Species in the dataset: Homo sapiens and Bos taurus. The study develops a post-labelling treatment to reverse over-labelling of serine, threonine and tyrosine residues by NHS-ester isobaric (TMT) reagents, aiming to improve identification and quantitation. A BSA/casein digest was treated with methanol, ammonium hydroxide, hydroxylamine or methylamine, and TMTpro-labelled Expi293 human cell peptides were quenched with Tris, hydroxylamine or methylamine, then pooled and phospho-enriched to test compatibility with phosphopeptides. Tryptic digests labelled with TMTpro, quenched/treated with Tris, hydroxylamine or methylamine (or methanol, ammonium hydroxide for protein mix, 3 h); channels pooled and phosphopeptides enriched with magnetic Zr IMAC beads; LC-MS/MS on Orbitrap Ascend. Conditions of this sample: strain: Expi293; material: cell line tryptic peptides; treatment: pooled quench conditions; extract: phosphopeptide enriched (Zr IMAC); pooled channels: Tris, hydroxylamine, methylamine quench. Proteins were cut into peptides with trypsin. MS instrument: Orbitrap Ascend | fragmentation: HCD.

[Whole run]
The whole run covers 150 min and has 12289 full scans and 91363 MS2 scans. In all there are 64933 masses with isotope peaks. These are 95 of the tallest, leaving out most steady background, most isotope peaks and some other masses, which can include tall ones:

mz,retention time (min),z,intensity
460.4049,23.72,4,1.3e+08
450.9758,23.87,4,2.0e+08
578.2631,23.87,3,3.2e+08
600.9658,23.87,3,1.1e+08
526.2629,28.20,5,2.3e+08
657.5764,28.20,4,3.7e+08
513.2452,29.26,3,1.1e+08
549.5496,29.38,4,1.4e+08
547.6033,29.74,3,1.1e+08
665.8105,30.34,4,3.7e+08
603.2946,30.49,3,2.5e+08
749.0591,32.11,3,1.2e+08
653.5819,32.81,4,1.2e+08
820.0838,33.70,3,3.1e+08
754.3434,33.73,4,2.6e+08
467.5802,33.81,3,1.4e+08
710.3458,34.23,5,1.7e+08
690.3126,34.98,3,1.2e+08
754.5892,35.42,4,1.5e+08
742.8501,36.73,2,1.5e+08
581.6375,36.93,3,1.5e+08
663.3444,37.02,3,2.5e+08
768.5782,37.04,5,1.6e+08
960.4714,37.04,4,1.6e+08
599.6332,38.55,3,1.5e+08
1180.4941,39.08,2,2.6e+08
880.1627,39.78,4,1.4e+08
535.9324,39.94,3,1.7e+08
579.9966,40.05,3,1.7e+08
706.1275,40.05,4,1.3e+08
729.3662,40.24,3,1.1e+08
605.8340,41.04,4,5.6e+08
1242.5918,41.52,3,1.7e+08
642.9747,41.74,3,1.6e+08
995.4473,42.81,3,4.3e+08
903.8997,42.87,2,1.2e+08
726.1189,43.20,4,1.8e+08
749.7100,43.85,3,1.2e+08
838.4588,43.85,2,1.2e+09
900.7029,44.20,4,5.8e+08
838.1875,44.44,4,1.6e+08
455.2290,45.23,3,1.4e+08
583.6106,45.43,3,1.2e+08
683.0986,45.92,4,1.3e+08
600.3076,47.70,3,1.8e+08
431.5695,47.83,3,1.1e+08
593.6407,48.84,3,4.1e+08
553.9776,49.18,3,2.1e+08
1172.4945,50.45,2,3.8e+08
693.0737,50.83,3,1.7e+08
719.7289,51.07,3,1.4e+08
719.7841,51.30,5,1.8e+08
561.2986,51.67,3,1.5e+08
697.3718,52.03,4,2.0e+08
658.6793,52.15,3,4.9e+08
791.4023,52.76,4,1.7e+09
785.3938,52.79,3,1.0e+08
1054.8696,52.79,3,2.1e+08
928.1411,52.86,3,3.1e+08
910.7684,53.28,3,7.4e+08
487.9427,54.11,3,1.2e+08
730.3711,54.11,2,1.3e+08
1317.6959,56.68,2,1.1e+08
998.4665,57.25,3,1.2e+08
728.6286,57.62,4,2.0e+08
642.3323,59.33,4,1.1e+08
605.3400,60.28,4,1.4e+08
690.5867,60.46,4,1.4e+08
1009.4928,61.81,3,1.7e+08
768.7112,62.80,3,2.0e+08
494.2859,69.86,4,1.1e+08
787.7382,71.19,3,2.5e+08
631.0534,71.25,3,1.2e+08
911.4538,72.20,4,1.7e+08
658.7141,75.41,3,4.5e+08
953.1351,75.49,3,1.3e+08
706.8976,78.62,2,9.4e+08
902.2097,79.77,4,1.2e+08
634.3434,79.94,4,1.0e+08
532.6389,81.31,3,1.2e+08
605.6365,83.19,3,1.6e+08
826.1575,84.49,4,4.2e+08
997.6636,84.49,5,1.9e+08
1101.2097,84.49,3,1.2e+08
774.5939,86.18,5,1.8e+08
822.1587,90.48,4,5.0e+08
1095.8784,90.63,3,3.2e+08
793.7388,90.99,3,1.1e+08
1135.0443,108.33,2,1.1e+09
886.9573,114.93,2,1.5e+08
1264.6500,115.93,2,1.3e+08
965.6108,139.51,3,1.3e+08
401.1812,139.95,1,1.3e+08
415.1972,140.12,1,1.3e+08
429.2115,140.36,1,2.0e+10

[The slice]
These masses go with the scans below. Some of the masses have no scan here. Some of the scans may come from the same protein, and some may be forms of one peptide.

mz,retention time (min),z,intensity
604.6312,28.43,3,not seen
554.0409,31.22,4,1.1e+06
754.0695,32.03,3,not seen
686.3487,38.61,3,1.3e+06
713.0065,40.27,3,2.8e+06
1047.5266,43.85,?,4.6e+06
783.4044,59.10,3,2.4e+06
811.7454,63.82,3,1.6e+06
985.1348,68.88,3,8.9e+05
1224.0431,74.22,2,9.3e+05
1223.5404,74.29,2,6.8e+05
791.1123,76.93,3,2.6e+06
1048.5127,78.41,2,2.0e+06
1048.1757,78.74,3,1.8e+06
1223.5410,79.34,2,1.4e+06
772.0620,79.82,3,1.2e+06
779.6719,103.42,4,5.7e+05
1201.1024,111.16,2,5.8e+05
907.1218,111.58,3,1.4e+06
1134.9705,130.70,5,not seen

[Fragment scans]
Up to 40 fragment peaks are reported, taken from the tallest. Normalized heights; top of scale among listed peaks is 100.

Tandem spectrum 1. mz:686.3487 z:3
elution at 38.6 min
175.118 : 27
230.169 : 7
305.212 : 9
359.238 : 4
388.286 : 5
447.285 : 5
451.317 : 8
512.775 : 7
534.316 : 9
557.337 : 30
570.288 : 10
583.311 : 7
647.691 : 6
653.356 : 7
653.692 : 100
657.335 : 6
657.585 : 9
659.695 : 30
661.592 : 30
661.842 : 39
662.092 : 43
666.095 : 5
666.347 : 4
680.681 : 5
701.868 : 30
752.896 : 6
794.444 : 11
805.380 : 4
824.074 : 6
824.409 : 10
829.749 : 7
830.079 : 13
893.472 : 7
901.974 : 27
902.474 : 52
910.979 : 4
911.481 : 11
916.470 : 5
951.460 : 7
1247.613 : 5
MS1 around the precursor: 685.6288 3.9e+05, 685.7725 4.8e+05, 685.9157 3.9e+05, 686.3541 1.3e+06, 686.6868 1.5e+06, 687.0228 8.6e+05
Identified fragments: 175.118 y1, 305.212 whole tag, 359.238 y3, 447.285 b2, 534.316 b3, 557.337 y5, 583.311 b8^2+, 653.692 p-98^3+, 680.681 p-17^3+, 701.868 b11-98^2+
Interpretation: (tmtpro)-AASPYSQRPAS(ph)PTAIR (high)
Protein: Plakophilin-4 (PKP4, Q99569)

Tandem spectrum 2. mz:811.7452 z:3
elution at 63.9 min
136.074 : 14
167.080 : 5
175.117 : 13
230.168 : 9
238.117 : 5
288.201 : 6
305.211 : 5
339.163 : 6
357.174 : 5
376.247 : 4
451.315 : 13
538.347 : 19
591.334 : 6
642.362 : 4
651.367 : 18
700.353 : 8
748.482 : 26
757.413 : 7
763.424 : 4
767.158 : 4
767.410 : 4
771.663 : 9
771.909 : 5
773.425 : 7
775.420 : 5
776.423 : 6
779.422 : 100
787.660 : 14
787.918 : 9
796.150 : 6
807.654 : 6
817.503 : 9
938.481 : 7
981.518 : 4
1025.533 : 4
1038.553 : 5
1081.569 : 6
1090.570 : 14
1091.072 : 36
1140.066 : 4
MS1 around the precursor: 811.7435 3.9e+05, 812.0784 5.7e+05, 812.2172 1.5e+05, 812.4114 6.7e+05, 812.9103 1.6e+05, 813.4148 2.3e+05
Identified fragments: 136.074 imm(Y), 175.117 y1, 288.201 y2, 305.211 whole tag, 376.247 b1, 591.334 b3, 757.413 b5-18, 775.420 b5, 938.481 b6
Interpretation: (tmtpro)-AQSPSYVISTGVS(ph)PSRGSLR (low); alternatively (tmtpro)-AQSPSYVISTGVSPSRGS(ph)LR (very low); alternatively (tmtpro)-AQSPSYVISTGVSPS(ph)RGSLR (very low); alternatively (tmtpro)-AQSPSYVIS(ph)TGVSPSRGSLR (very low)
Protein: Plakophilin-4 (PKP4, Q99569)

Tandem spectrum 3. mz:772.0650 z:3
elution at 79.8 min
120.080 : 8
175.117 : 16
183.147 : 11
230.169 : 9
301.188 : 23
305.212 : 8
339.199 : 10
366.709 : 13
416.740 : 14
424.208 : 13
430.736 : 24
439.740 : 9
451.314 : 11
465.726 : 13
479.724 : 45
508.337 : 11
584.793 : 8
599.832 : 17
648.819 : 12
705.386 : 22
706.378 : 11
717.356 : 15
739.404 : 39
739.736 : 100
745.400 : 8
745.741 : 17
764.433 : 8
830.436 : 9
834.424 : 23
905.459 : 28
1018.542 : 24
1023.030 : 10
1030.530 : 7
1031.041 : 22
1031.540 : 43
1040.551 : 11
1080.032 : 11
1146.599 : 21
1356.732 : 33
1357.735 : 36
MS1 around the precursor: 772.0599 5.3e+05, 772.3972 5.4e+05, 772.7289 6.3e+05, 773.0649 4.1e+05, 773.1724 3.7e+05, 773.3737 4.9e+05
Identified fragments: 175.117 y1, 301.188 b3-98^2+, 305.212 whole tag, 339.199 internal QPI, 366.709 b4-98^2+, 430.736 b5-98^2+, 479.724 b5^2+, 584.793 b7^2+, 599.832 b8-98^2+, 648.819 b8^2+, 705.386 y7, 739.404 p-98^3+, 739.736 p-98^3+ M+1, 834.424 y8, 905.459 y9, 1018.542 y10, 1146.599 y11, 1356.732 y13, 1357.735 y13 M+1
Interpretation: (tmtpro)-RAS(ph)MQPIQIAEGTGITTR (very high)
Protein: Nuclear mitotic apparatus protein 1 (NUMA1, Q14980)

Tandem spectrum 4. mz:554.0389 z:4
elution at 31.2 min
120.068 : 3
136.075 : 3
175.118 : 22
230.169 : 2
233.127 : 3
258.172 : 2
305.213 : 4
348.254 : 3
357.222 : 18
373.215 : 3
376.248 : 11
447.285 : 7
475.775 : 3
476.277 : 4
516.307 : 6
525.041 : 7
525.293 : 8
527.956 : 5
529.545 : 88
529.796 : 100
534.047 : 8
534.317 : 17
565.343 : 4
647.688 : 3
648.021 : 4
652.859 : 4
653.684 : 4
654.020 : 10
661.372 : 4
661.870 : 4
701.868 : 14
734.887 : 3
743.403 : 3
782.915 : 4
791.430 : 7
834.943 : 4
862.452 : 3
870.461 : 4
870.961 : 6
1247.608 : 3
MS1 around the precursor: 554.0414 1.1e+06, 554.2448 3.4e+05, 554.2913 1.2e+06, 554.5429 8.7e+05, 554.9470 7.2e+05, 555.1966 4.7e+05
Against scan 1, this peptide measures about 156.10 Da heavier. Recurring here: scan 1's b2, b3 and y1.
Identified fragments: 136.075 imm(Y), 175.118 y1, 258.172 y4^2+, 305.213 whole tag, 348.254 a1, 357.222 y6^2+, 376.248 b1, 447.285 b2, 475.775 y9-98^2+, 476.277 y9-98^2+ M+1, 516.307 b3-18, 529.545 p-98^4+, 529.796 p-98^4+ M+1, 534.317 b3, 661.372 y12-98^2+, 661.870 y12-98^2+ M+1, 701.868 b11-98^2+, 791.430 y14-98^2+, 834.943 y15-98^2+, 870.461 y16-98^2+, 870.961 y16-98^2+ M+1
Interpretation: (tmtpro)-AASPYSQRPAS(ph)PTAIRR (very high)
Protein: Plakophilin-4 (PKP4, Q99569)

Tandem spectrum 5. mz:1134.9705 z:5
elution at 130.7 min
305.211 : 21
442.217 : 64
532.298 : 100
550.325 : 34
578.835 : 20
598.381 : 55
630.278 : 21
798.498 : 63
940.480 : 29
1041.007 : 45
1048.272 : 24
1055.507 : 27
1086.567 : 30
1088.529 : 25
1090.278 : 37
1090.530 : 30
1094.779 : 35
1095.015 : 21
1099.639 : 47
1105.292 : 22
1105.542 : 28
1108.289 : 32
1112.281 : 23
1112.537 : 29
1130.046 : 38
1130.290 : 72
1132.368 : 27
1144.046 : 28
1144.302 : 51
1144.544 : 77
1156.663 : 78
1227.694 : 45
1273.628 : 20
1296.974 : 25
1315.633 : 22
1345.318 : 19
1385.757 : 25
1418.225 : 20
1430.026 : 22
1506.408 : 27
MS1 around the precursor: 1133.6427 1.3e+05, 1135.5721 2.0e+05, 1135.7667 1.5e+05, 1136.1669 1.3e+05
Identified fragments: no ion series assigned
Interpretation: no reliable match

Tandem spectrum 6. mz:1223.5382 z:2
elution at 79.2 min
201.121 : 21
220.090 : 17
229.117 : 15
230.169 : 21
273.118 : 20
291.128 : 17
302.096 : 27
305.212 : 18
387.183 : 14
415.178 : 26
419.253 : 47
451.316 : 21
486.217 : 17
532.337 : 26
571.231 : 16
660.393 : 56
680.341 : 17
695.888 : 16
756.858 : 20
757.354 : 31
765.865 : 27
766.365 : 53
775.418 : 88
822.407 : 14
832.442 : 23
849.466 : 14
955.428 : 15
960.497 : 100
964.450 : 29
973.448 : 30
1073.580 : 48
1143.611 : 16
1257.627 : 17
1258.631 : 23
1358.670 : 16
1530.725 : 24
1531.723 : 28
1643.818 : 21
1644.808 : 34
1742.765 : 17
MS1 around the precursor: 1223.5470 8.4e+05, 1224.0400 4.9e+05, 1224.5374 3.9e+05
Identified fragments: 201.121 internal DL-28, 220.090 y2, 229.117 internal DL, 273.118 y3-18, 291.128 y3, 302.096 internal GED, 305.212 whole tag, 387.183 y4-17, 415.178 internal DLGE, 419.253 b1, 532.337 b2, 660.393 b3, 775.418 b4, 832.442 b5, 960.497 b6, 1073.580 b7, 1257.627 b9-98, 1258.631 b9-98 M+1, 1358.670 b10-98, 1530.725 b12-98, 1531.723 b12-98 M+1
Interpretation: (tmtpro)-NLQDGQIS(ph)DTGDLGEDIASN (high); alternatively (tmtpro)-NLQDGQISDT(ph)GDLGEDIASN (very low)
Protein: Kinesin-like protein KIF21A (KIF21A, Q7Z4S6)

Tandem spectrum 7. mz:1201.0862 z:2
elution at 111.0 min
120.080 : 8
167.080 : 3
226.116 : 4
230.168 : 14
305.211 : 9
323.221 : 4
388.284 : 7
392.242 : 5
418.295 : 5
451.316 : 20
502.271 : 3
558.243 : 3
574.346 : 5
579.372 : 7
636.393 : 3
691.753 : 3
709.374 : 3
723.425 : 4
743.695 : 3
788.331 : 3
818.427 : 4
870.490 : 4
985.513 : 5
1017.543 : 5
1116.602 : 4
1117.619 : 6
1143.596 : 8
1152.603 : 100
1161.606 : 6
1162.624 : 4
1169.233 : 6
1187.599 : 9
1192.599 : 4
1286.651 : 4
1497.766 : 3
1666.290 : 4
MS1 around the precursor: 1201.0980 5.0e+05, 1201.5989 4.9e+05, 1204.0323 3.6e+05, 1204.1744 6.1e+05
Identified fragments: 120.080 imm(F), 305.211 whole tag, 392.242 b1, 451.316 y1, 574.346 b3-98, 579.372 y2, 636.393 y3, 723.425 y4, 870.490 y5, 985.513 y6, 1017.543 b7-98, 1116.602 b8-98, 1187.599 y8, 1286.651 y9
Interpretation: (tmtpro)-SIS(ph)ENSLVAMDFSGQK(tmtpro) (high); alternatively (tmtpro)-SISENS(ph)LVAMDFSGQK(tmtpro) (very low)
Protein: Growth factor receptor-bound protein 14 (GRB14, Q14449)

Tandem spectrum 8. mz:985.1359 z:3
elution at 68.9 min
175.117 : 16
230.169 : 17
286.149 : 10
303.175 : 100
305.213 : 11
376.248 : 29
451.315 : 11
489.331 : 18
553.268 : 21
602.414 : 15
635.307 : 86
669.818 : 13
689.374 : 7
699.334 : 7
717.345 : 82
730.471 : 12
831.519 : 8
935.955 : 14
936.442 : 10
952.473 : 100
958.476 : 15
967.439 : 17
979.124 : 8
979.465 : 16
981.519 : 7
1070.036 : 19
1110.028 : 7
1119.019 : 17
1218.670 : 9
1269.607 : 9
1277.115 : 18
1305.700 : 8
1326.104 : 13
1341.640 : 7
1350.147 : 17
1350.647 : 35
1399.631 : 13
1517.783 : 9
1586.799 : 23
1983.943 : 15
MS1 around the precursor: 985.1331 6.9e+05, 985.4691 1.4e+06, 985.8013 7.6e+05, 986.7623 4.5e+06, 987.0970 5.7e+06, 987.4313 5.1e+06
Identified fragments: 175.117 y1, 286.149 y2-17, 303.175 y2, 305.213 whole tag, 376.248 b1, 489.331 b2, 553.268 internal PPRSD, 602.414 b3, 635.307 y11^2+, 669.818 y12-98^2+, 699.334 y6-18, 717.345 y6, 730.471 b4, 831.519 b5, 952.473 p-98^3+, 979.124 p-18^3+, 979.465 p-18^3+ M+1, 1070.036 b17-98^2+, 1119.019 b17^2+, 1218.670 b8, 1269.607 y11, 1277.115 b21-98^2+, 1305.700 b9, 1326.104 b21^2+, 1517.783 b11, 1586.799 b12-98
Interpretation: (tmtpro)-ALIQTC(cam)LNSPDS(ph)PPRSDPTTDQR (very high)
Protein: Serum response factor (SRF, P11831)

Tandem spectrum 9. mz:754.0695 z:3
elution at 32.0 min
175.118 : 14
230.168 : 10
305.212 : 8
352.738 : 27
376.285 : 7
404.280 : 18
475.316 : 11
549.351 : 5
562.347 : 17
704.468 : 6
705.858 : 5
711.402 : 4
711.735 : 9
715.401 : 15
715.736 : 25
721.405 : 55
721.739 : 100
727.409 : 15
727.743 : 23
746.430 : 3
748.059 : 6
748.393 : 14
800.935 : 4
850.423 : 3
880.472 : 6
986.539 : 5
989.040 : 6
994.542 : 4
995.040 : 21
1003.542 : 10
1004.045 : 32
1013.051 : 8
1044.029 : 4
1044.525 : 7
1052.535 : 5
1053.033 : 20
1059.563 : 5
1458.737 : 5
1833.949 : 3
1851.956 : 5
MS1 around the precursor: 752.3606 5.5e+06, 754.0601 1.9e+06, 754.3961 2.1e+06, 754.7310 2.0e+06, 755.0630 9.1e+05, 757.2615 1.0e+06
Identified fragments: 175.118 y1, 305.212 whole tag, 352.738 y3^2+, 376.285 a1, 404.280 b1, 475.316 b2, 562.347 b3, 704.468 y3, 721.405 p-98^3+, 721.739 p-98^3+ M+1, 746.430 b5, 748.059 p-18^3+, 748.393 p-17^3+, 800.935 y13-98^2+, 994.542 b15-98^2+, 1059.563 b8, 1458.737 b13-98
Interpretation: (tmtpro)-VASPSQGQVGSSS(ph)PK(tmtpro)R (moderate); alternatively (tmtpro)-VASPSQGQVGS(ph)SSPK(tmtpro)R (very low); alternatively (tmtpro)-VASPSQGQVGSS(ph)SPK(tmtpro)R (very low)
Protein: Plakophilin-4 (PKP4, Q99569)

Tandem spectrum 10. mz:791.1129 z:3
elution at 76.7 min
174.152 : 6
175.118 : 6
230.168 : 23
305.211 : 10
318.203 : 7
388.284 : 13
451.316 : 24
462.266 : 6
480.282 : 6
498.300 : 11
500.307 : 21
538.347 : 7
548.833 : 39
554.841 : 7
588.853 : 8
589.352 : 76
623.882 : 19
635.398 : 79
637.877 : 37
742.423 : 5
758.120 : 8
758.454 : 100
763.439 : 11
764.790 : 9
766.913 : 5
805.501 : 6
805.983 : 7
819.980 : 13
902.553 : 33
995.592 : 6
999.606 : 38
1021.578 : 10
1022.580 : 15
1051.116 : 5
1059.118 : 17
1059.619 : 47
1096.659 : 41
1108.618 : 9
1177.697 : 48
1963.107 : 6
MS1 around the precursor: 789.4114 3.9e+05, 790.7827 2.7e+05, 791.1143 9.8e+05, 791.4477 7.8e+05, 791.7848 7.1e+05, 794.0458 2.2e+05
Identified fragments: 305.211 whole tag, 318.203 y3^2+, 451.316 y1, 462.266 internal PPPGL, 498.300 b3^2+, 500.307 y7^2+, 538.347 y2, 548.833 y8^2+, 554.841 b4^2+, 589.352 b5-98^2+, 635.398 y3, 637.877 b6-98^2+, 758.454 p-98^3+, 763.439 b9-98^2+, 805.501 y5, 819.980 b10-98^2+, 902.553 y6, 995.592 b3, 999.606 y7, 1096.659 y8, 1177.697 b5-98
Interpretation: (tmtpro)-EK(tmtpro)ELS(ph)PPPGLPSK(tmtpro) (very high)
Protein: Kinesin-like protein KIF21A (KIF21A, Q7Z4S6)

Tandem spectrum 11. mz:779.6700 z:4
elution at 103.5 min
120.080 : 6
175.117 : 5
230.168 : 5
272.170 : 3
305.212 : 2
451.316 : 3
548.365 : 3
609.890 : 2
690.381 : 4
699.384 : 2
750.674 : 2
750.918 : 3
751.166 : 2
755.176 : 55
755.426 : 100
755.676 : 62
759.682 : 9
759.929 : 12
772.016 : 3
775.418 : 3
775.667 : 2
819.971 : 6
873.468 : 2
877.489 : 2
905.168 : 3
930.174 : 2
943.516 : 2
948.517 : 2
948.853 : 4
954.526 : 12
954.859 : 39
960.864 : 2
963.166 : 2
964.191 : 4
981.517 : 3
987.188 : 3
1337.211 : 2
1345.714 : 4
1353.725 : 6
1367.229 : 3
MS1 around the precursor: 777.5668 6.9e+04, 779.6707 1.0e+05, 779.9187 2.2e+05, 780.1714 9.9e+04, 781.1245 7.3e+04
Identified fragments: 120.080 imm(F), 175.117 y1, 305.212 whole tag, 609.890 y8^2+, 690.381 b7-98^2+, 755.176 p-98^4+, 755.426 p-98^4+ M+1, 755.676 p-98^4+ M+2, 775.418 p-17^4+, 775.667 p-17^4+ M+1, 819.971 y12^2+, 877.489 y13^2+
Interpretation: (tmtpro)-S(ph)EEK(tmtpro)ISDSEGFK(tmtpro)ANLSLLR (low); alternatively (tmtpro)-SEEK(tmtpro)IS(ph)DSEGFK(tmtpro)ANLSLLR (very low)
Protein: Splicing factor, proline- and glutamine-rich (SFPQ, P23246)

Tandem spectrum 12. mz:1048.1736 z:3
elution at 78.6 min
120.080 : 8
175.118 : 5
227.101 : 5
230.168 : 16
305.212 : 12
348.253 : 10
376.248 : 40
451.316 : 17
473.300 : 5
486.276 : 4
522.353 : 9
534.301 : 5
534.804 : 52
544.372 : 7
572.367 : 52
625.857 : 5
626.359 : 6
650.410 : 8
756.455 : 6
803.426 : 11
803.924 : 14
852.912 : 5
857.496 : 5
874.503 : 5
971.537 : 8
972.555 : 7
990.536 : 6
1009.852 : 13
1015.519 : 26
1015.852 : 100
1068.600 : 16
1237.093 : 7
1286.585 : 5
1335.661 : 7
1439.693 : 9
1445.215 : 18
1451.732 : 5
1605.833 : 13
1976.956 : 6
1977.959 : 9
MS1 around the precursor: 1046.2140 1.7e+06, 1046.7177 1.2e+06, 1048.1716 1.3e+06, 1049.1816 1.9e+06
Identified fragments: 120.080 imm(F), 227.101 internal PE, 305.212 whole tag, 348.253 a1, 376.248 b1, 451.316 y1, 473.300 b2, 486.276 y6^2+, 522.353 y2, 534.804 y7^2+, 544.372 a3, 572.367 b3, 625.857 y9-98^2+, 626.359 y9-98^2+ M+1, 650.410 y3, 756.455 b5, 803.426 y12-98^2+, 803.924 y12-98^2+ M+1, 857.496 b6, 874.503 y5, 1015.519 p-98^3+, 1068.600 y7, 1237.093 y20-98^2+, 1439.693 b11, 1605.833 y12-98, 1976.956 b16-98, 1977.959 b16-98 M+1
Interpretation: (tmtpro)-APVPSTC(cam)SSTFPEELS(ph)PPSHQAK(tmtpro) (very high)
Protein: Nuclear mitotic apparatus protein 1 (NUMA1, Q14980)

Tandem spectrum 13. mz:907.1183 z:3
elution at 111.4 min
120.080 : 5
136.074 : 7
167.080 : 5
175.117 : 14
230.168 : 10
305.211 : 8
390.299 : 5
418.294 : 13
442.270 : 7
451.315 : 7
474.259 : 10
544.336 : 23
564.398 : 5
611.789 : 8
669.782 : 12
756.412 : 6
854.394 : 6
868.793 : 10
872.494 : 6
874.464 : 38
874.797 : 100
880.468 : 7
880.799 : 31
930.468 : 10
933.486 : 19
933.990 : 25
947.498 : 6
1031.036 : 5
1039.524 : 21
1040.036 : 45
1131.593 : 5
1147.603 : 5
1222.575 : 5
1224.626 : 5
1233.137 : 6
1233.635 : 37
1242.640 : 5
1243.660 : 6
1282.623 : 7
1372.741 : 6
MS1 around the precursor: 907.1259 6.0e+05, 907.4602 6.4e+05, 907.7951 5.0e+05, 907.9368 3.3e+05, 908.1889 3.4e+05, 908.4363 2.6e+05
Identified fragments: 136.074 imm(Y), 175.117 y1, 305.211 whole tag, 390.299 a1, 418.294 b1, 474.259 y4, 544.336 b3-98, 756.412 b5-98, 854.394 b5, 874.464 p-98^3+, 874.797 p-98^3+ M+1, 930.468 y8-17, 933.486 y17^2+, 933.990 y17^2+ M+1, 947.498 y8, 1039.524 y19^2+, 1147.603 y10, 1243.660 y11-17
Interpretation: (tmtpro)-LGS(ph)PDYGNSALLSLPGYRPTTR (high)
Protein: Nuclear mitotic apparatus protein 1 (NUMA1, Q14980)

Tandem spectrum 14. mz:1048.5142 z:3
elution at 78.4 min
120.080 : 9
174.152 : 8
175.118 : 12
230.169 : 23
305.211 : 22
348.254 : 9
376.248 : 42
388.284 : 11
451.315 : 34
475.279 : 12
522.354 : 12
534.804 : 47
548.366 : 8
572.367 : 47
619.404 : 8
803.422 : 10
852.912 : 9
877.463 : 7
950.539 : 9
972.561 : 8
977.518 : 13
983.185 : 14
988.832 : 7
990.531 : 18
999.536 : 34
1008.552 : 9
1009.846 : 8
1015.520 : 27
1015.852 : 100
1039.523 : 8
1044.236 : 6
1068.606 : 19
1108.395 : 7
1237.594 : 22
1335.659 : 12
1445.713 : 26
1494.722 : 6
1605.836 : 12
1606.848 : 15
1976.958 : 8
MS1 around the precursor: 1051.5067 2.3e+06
Identified fragments: 120.080 imm(F), 305.211 whole tag, 348.254 a1, 376.248 b1, 451.315 y1, 522.354 y2, 534.804 y7^2+, 572.367 b3, 803.422 y12-98^2+, 1015.520 p-98^3+, 1015.852 p-98^3+ M+1, 1068.606 y7, 1605.836 y12-98, 1606.848 y12-98 M+1, 1976.958 b16-98
Interpretation: (tmtpro)-APVPSTC(cam)SSTFPEELS(ph)PPSHQAK(tmtpro) isolated at M+1 (high)
Protein: Nuclear mitotic apparatus protein 1 (NUMA1, Q14980)

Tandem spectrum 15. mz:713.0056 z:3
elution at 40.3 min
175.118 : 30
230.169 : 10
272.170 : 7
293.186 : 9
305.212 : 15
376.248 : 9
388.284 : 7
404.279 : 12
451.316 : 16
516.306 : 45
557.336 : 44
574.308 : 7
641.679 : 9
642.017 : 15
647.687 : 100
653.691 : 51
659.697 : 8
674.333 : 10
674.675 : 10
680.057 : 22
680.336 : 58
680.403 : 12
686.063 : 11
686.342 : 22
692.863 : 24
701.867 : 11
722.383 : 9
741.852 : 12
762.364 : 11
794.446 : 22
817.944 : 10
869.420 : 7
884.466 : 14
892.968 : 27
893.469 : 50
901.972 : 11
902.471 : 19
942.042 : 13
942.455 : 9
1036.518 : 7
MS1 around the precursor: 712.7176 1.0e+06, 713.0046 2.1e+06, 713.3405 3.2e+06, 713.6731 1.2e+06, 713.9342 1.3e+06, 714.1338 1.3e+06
Identified fragments: 175.118 y1, 305.212 whole tag, 376.248 b1, 516.306 b3-98, 557.336 y5, 574.308 b8-98^2+, 741.852 b11-98^2+, 762.364 y13^2+, 794.446 y8-98
Interpretation: (tmtpro)-AAS(ph)PYSQRPAS(ph)PTAIR (high)
Protein: Plakophilin-4 (PKP4, Q99569)

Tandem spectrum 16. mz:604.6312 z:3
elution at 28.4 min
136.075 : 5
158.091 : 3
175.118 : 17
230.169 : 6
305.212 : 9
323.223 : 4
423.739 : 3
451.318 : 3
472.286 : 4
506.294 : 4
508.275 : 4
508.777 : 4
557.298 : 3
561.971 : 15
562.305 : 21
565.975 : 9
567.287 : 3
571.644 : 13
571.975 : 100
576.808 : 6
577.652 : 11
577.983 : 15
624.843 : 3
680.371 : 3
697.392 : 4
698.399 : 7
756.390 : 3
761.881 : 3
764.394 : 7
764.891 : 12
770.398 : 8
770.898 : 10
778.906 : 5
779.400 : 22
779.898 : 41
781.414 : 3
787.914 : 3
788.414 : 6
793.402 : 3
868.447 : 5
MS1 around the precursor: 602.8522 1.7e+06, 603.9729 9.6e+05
Identified fragments: 136.075 imm(Y), 158.091 y1-17, 175.118 y1, 305.212 whole tag, 423.739 b5-98^2+, 562.305 b3-98, 567.287 y4, 571.975 p-98^3+, 576.808 y9^2+, 624.843 b9-98^2+, 680.371 y5, 764.394 y6-17, 770.398 b11-98^2+, 770.898 b11-98^2+ M+1, 781.414 y6, 868.447 y7
Interpretation: (tmtpro)-TSS(ph)QRSTLTYQR (low); alternatively (tmtpro)-T(ph)SSQRSTLTYQR (very low); alternatively (tmtpro)-TS(ph)SQRSTLTYQR (very low)
Protein: Plakophilin-4 (PKP4, Q99569)

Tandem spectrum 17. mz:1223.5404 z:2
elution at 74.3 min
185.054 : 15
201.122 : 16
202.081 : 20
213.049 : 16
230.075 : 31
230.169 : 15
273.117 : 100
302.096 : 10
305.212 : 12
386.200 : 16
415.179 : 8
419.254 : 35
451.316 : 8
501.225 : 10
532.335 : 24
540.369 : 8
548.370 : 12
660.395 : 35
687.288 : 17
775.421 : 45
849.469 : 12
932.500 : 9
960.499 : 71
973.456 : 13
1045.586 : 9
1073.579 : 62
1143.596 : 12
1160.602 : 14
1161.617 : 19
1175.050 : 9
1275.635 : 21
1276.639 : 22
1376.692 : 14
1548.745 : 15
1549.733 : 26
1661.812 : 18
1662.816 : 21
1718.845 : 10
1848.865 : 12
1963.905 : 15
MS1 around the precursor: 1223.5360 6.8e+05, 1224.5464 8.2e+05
The same precursor as scan 6, but 5 min earlier. A modification may sit on another residue here, which would move the fragments between the two sites. The peaks in common include that scan's b1, b2, b3, b4, b6 and b7.
Identified fragments: 201.122 internal IS, 202.081 y2-98, 273.117 y3-98, 302.096 internal GED, 305.212 whole tag, 386.200 y4-98, 415.179 internal DLGE, 419.254 b1, 501.225 y5-98, 532.335 b2, 660.395 b3, 687.288 y7-98, 775.421 b4, 932.500 a6, 960.499 b6, 1045.586 a7, 1073.579 b7, 1143.596 b8-17, 1160.602 b8, 1275.635 b9, 1276.639 b9 M+1, 1376.692 b10, 1548.745 b12, 1661.812 b13, 1662.816 b13 M+1, 1718.845 b14
Interpretation: (tmtpro)-NLQDGQISDTGDLGEDIAS(ph)N (very high)
Protein: Kinesin-like protein KIF21A (KIF21A, Q7Z4S6)

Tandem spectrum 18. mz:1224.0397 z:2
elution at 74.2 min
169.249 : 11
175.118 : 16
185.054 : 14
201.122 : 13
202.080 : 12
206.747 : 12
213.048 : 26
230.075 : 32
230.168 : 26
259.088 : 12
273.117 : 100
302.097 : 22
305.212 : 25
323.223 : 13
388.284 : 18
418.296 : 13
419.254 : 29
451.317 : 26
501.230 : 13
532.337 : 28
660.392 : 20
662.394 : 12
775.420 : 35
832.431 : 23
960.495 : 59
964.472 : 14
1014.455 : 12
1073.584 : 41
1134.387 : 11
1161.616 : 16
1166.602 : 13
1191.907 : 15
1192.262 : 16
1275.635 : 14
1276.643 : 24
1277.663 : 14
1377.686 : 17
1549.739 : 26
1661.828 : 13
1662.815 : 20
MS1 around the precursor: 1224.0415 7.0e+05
Identified fragments: 201.122 internal IS, 202.080 y2-98, 273.117 y3-98, 302.097 internal GED, 305.212 whole tag, 419.254 b1, 501.230 y5-98, 532.337 b2, 660.392 b3, 775.420 b4, 832.431 b5, 960.495 b6, 1073.584 b7, 1275.635 b9, 1276.643 b9 M+1, 1661.828 b13
Interpretation: (tmtpro)-NLQDGQISDTGDLGEDIAS(ph)N isolated at M+1 (very high)
Protein: Kinesin-like protein KIF21A (KIF21A, Q7Z4S6)

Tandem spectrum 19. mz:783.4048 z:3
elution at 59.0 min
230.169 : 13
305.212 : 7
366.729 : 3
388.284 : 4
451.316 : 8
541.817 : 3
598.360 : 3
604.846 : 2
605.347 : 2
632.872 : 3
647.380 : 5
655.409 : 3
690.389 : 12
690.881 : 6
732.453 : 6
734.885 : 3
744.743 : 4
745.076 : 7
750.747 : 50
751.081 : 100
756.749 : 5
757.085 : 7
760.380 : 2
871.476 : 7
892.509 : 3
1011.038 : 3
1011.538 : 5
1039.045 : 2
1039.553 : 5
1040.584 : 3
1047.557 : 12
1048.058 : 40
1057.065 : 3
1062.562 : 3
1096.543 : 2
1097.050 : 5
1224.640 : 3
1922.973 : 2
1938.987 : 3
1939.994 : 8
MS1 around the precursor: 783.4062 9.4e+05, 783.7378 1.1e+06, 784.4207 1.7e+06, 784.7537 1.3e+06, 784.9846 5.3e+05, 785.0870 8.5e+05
Identified fragments: 305.212 whole tag, 451.316 y1, 541.817 b4^2+, 598.360 b5^2+, 632.872 b6-98^2+, 655.409 y3, 690.389 b7-98^2+, 750.747 p-98^3+, 751.081 p-98^3+ M+1, 871.476 y5, 1938.987 y11-18
Interpretation: (tmtpro)-SEEK(tmtpro)IS(ph)DSEGFK(tmtpro) (very high)
Protein: Splicing factor, proline- and glutamine-rich (SFPQ, P23246)

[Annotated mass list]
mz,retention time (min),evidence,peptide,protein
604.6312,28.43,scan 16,(tmtpro)-TSS(ph)QRSTLTYQR (site uncertain),PKP4
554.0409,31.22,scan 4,(tmtpro)-AASPYSQRPAS(ph)PTAIRR,PKP4
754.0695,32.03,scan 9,(tmtpro)-VASPSQGQVGSSS(ph)PK(tmtpro)R (site uncertain),PKP4
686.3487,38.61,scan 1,(tmtpro)-AASPYSQRPAS(ph)PTAIR,PKP4
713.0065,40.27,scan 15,(tmtpro)-AAS(ph)PYSQRPAS(ph)PTAIR,PKP4
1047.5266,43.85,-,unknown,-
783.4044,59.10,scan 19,(tmtpro)-SEEK(tmtpro)IS(ph)DSEGFK(tmtpro),SFPQ
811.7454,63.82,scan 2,(tmtpro)-AQSPSYVISTGVS(ph)PSRGSLR (site uncertain),PKP4
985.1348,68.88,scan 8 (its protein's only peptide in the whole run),(tmtpro)-ALIQTC(cam)LNSPDS(ph)PPRSDPTTDQR,SRF (rests on one peptide)
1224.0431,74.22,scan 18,(tmtpro)-NLQDGQISDTGDLGEDIAS(ph)N isolated at M+1,KIF21A
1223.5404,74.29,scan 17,(tmtpro)-NLQDGQISDTGDLGEDIAS(ph)N,KIF21A
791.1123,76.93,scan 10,(tmtpro)-EK(tmtpro)ELS(ph)PPPGLPSK(tmtpro),KIF21A
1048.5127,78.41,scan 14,(tmtpro)-APVPSTC(cam)SSTFPEELS(ph)PPSHQAK(tmtpro) isolated at M+1,NUMA1
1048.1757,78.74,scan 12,(tmtpro)-APVPSTC(cam)SSTFPEELS(ph)PPSHQAK(tmtpro),NUMA1
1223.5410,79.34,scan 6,(tmtpro)-NLQDGQIS(ph)DTGDLGEDIASN (site uncertain),KIF21A
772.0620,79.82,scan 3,(tmtpro)-RAS(ph)MQPIQIAEGTGITTR,NUMA1
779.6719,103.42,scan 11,(tmtpro)-S(ph)EEK(tmtpro)ISDSEGFK(tmtpro)ANLSLLR (site uncertain),SFPQ
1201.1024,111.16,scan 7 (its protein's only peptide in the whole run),(tmtpro)-SIS(ph)ENSLVAMDFSGQK(tmtpro) (site uncertain),GRB14 (rests on one peptide)
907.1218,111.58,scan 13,(tmtpro)-LGS(ph)PDYGNSALLSLPGYRPTTR,NUMA1
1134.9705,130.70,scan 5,unknown,-

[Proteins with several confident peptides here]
- Scans 1, 2, 4, 9, 15 and 16: 5 peptides of Plakophilin-4 (PKP4, Q99569). These scans cover residues 219-238, 271-287, 325-340 and 456-467 of its 1192 residues.
- Scans 3, 12, 13 and 14: 3 peptides of Nuclear mitotic apparatus protein 1 (NUMA1, Q14980). These scans cover residues 154-176, 1860-1881 and 1967-1984 of its 2115 residues.
- Scans 6, 10, 17 and 18: 2 peptides of Kinesin-like protein KIF21A (KIF21A, Q7Z4S6). These scans cover residues 1208-1220 and 1655-1674 of its 1674 residues.
- Scans 11 and 19: 2 peptides of Splicing factor, proline- and glutamine-rich (SFPQ, P23246). These scans cover residues 268-286 of its 707 residues.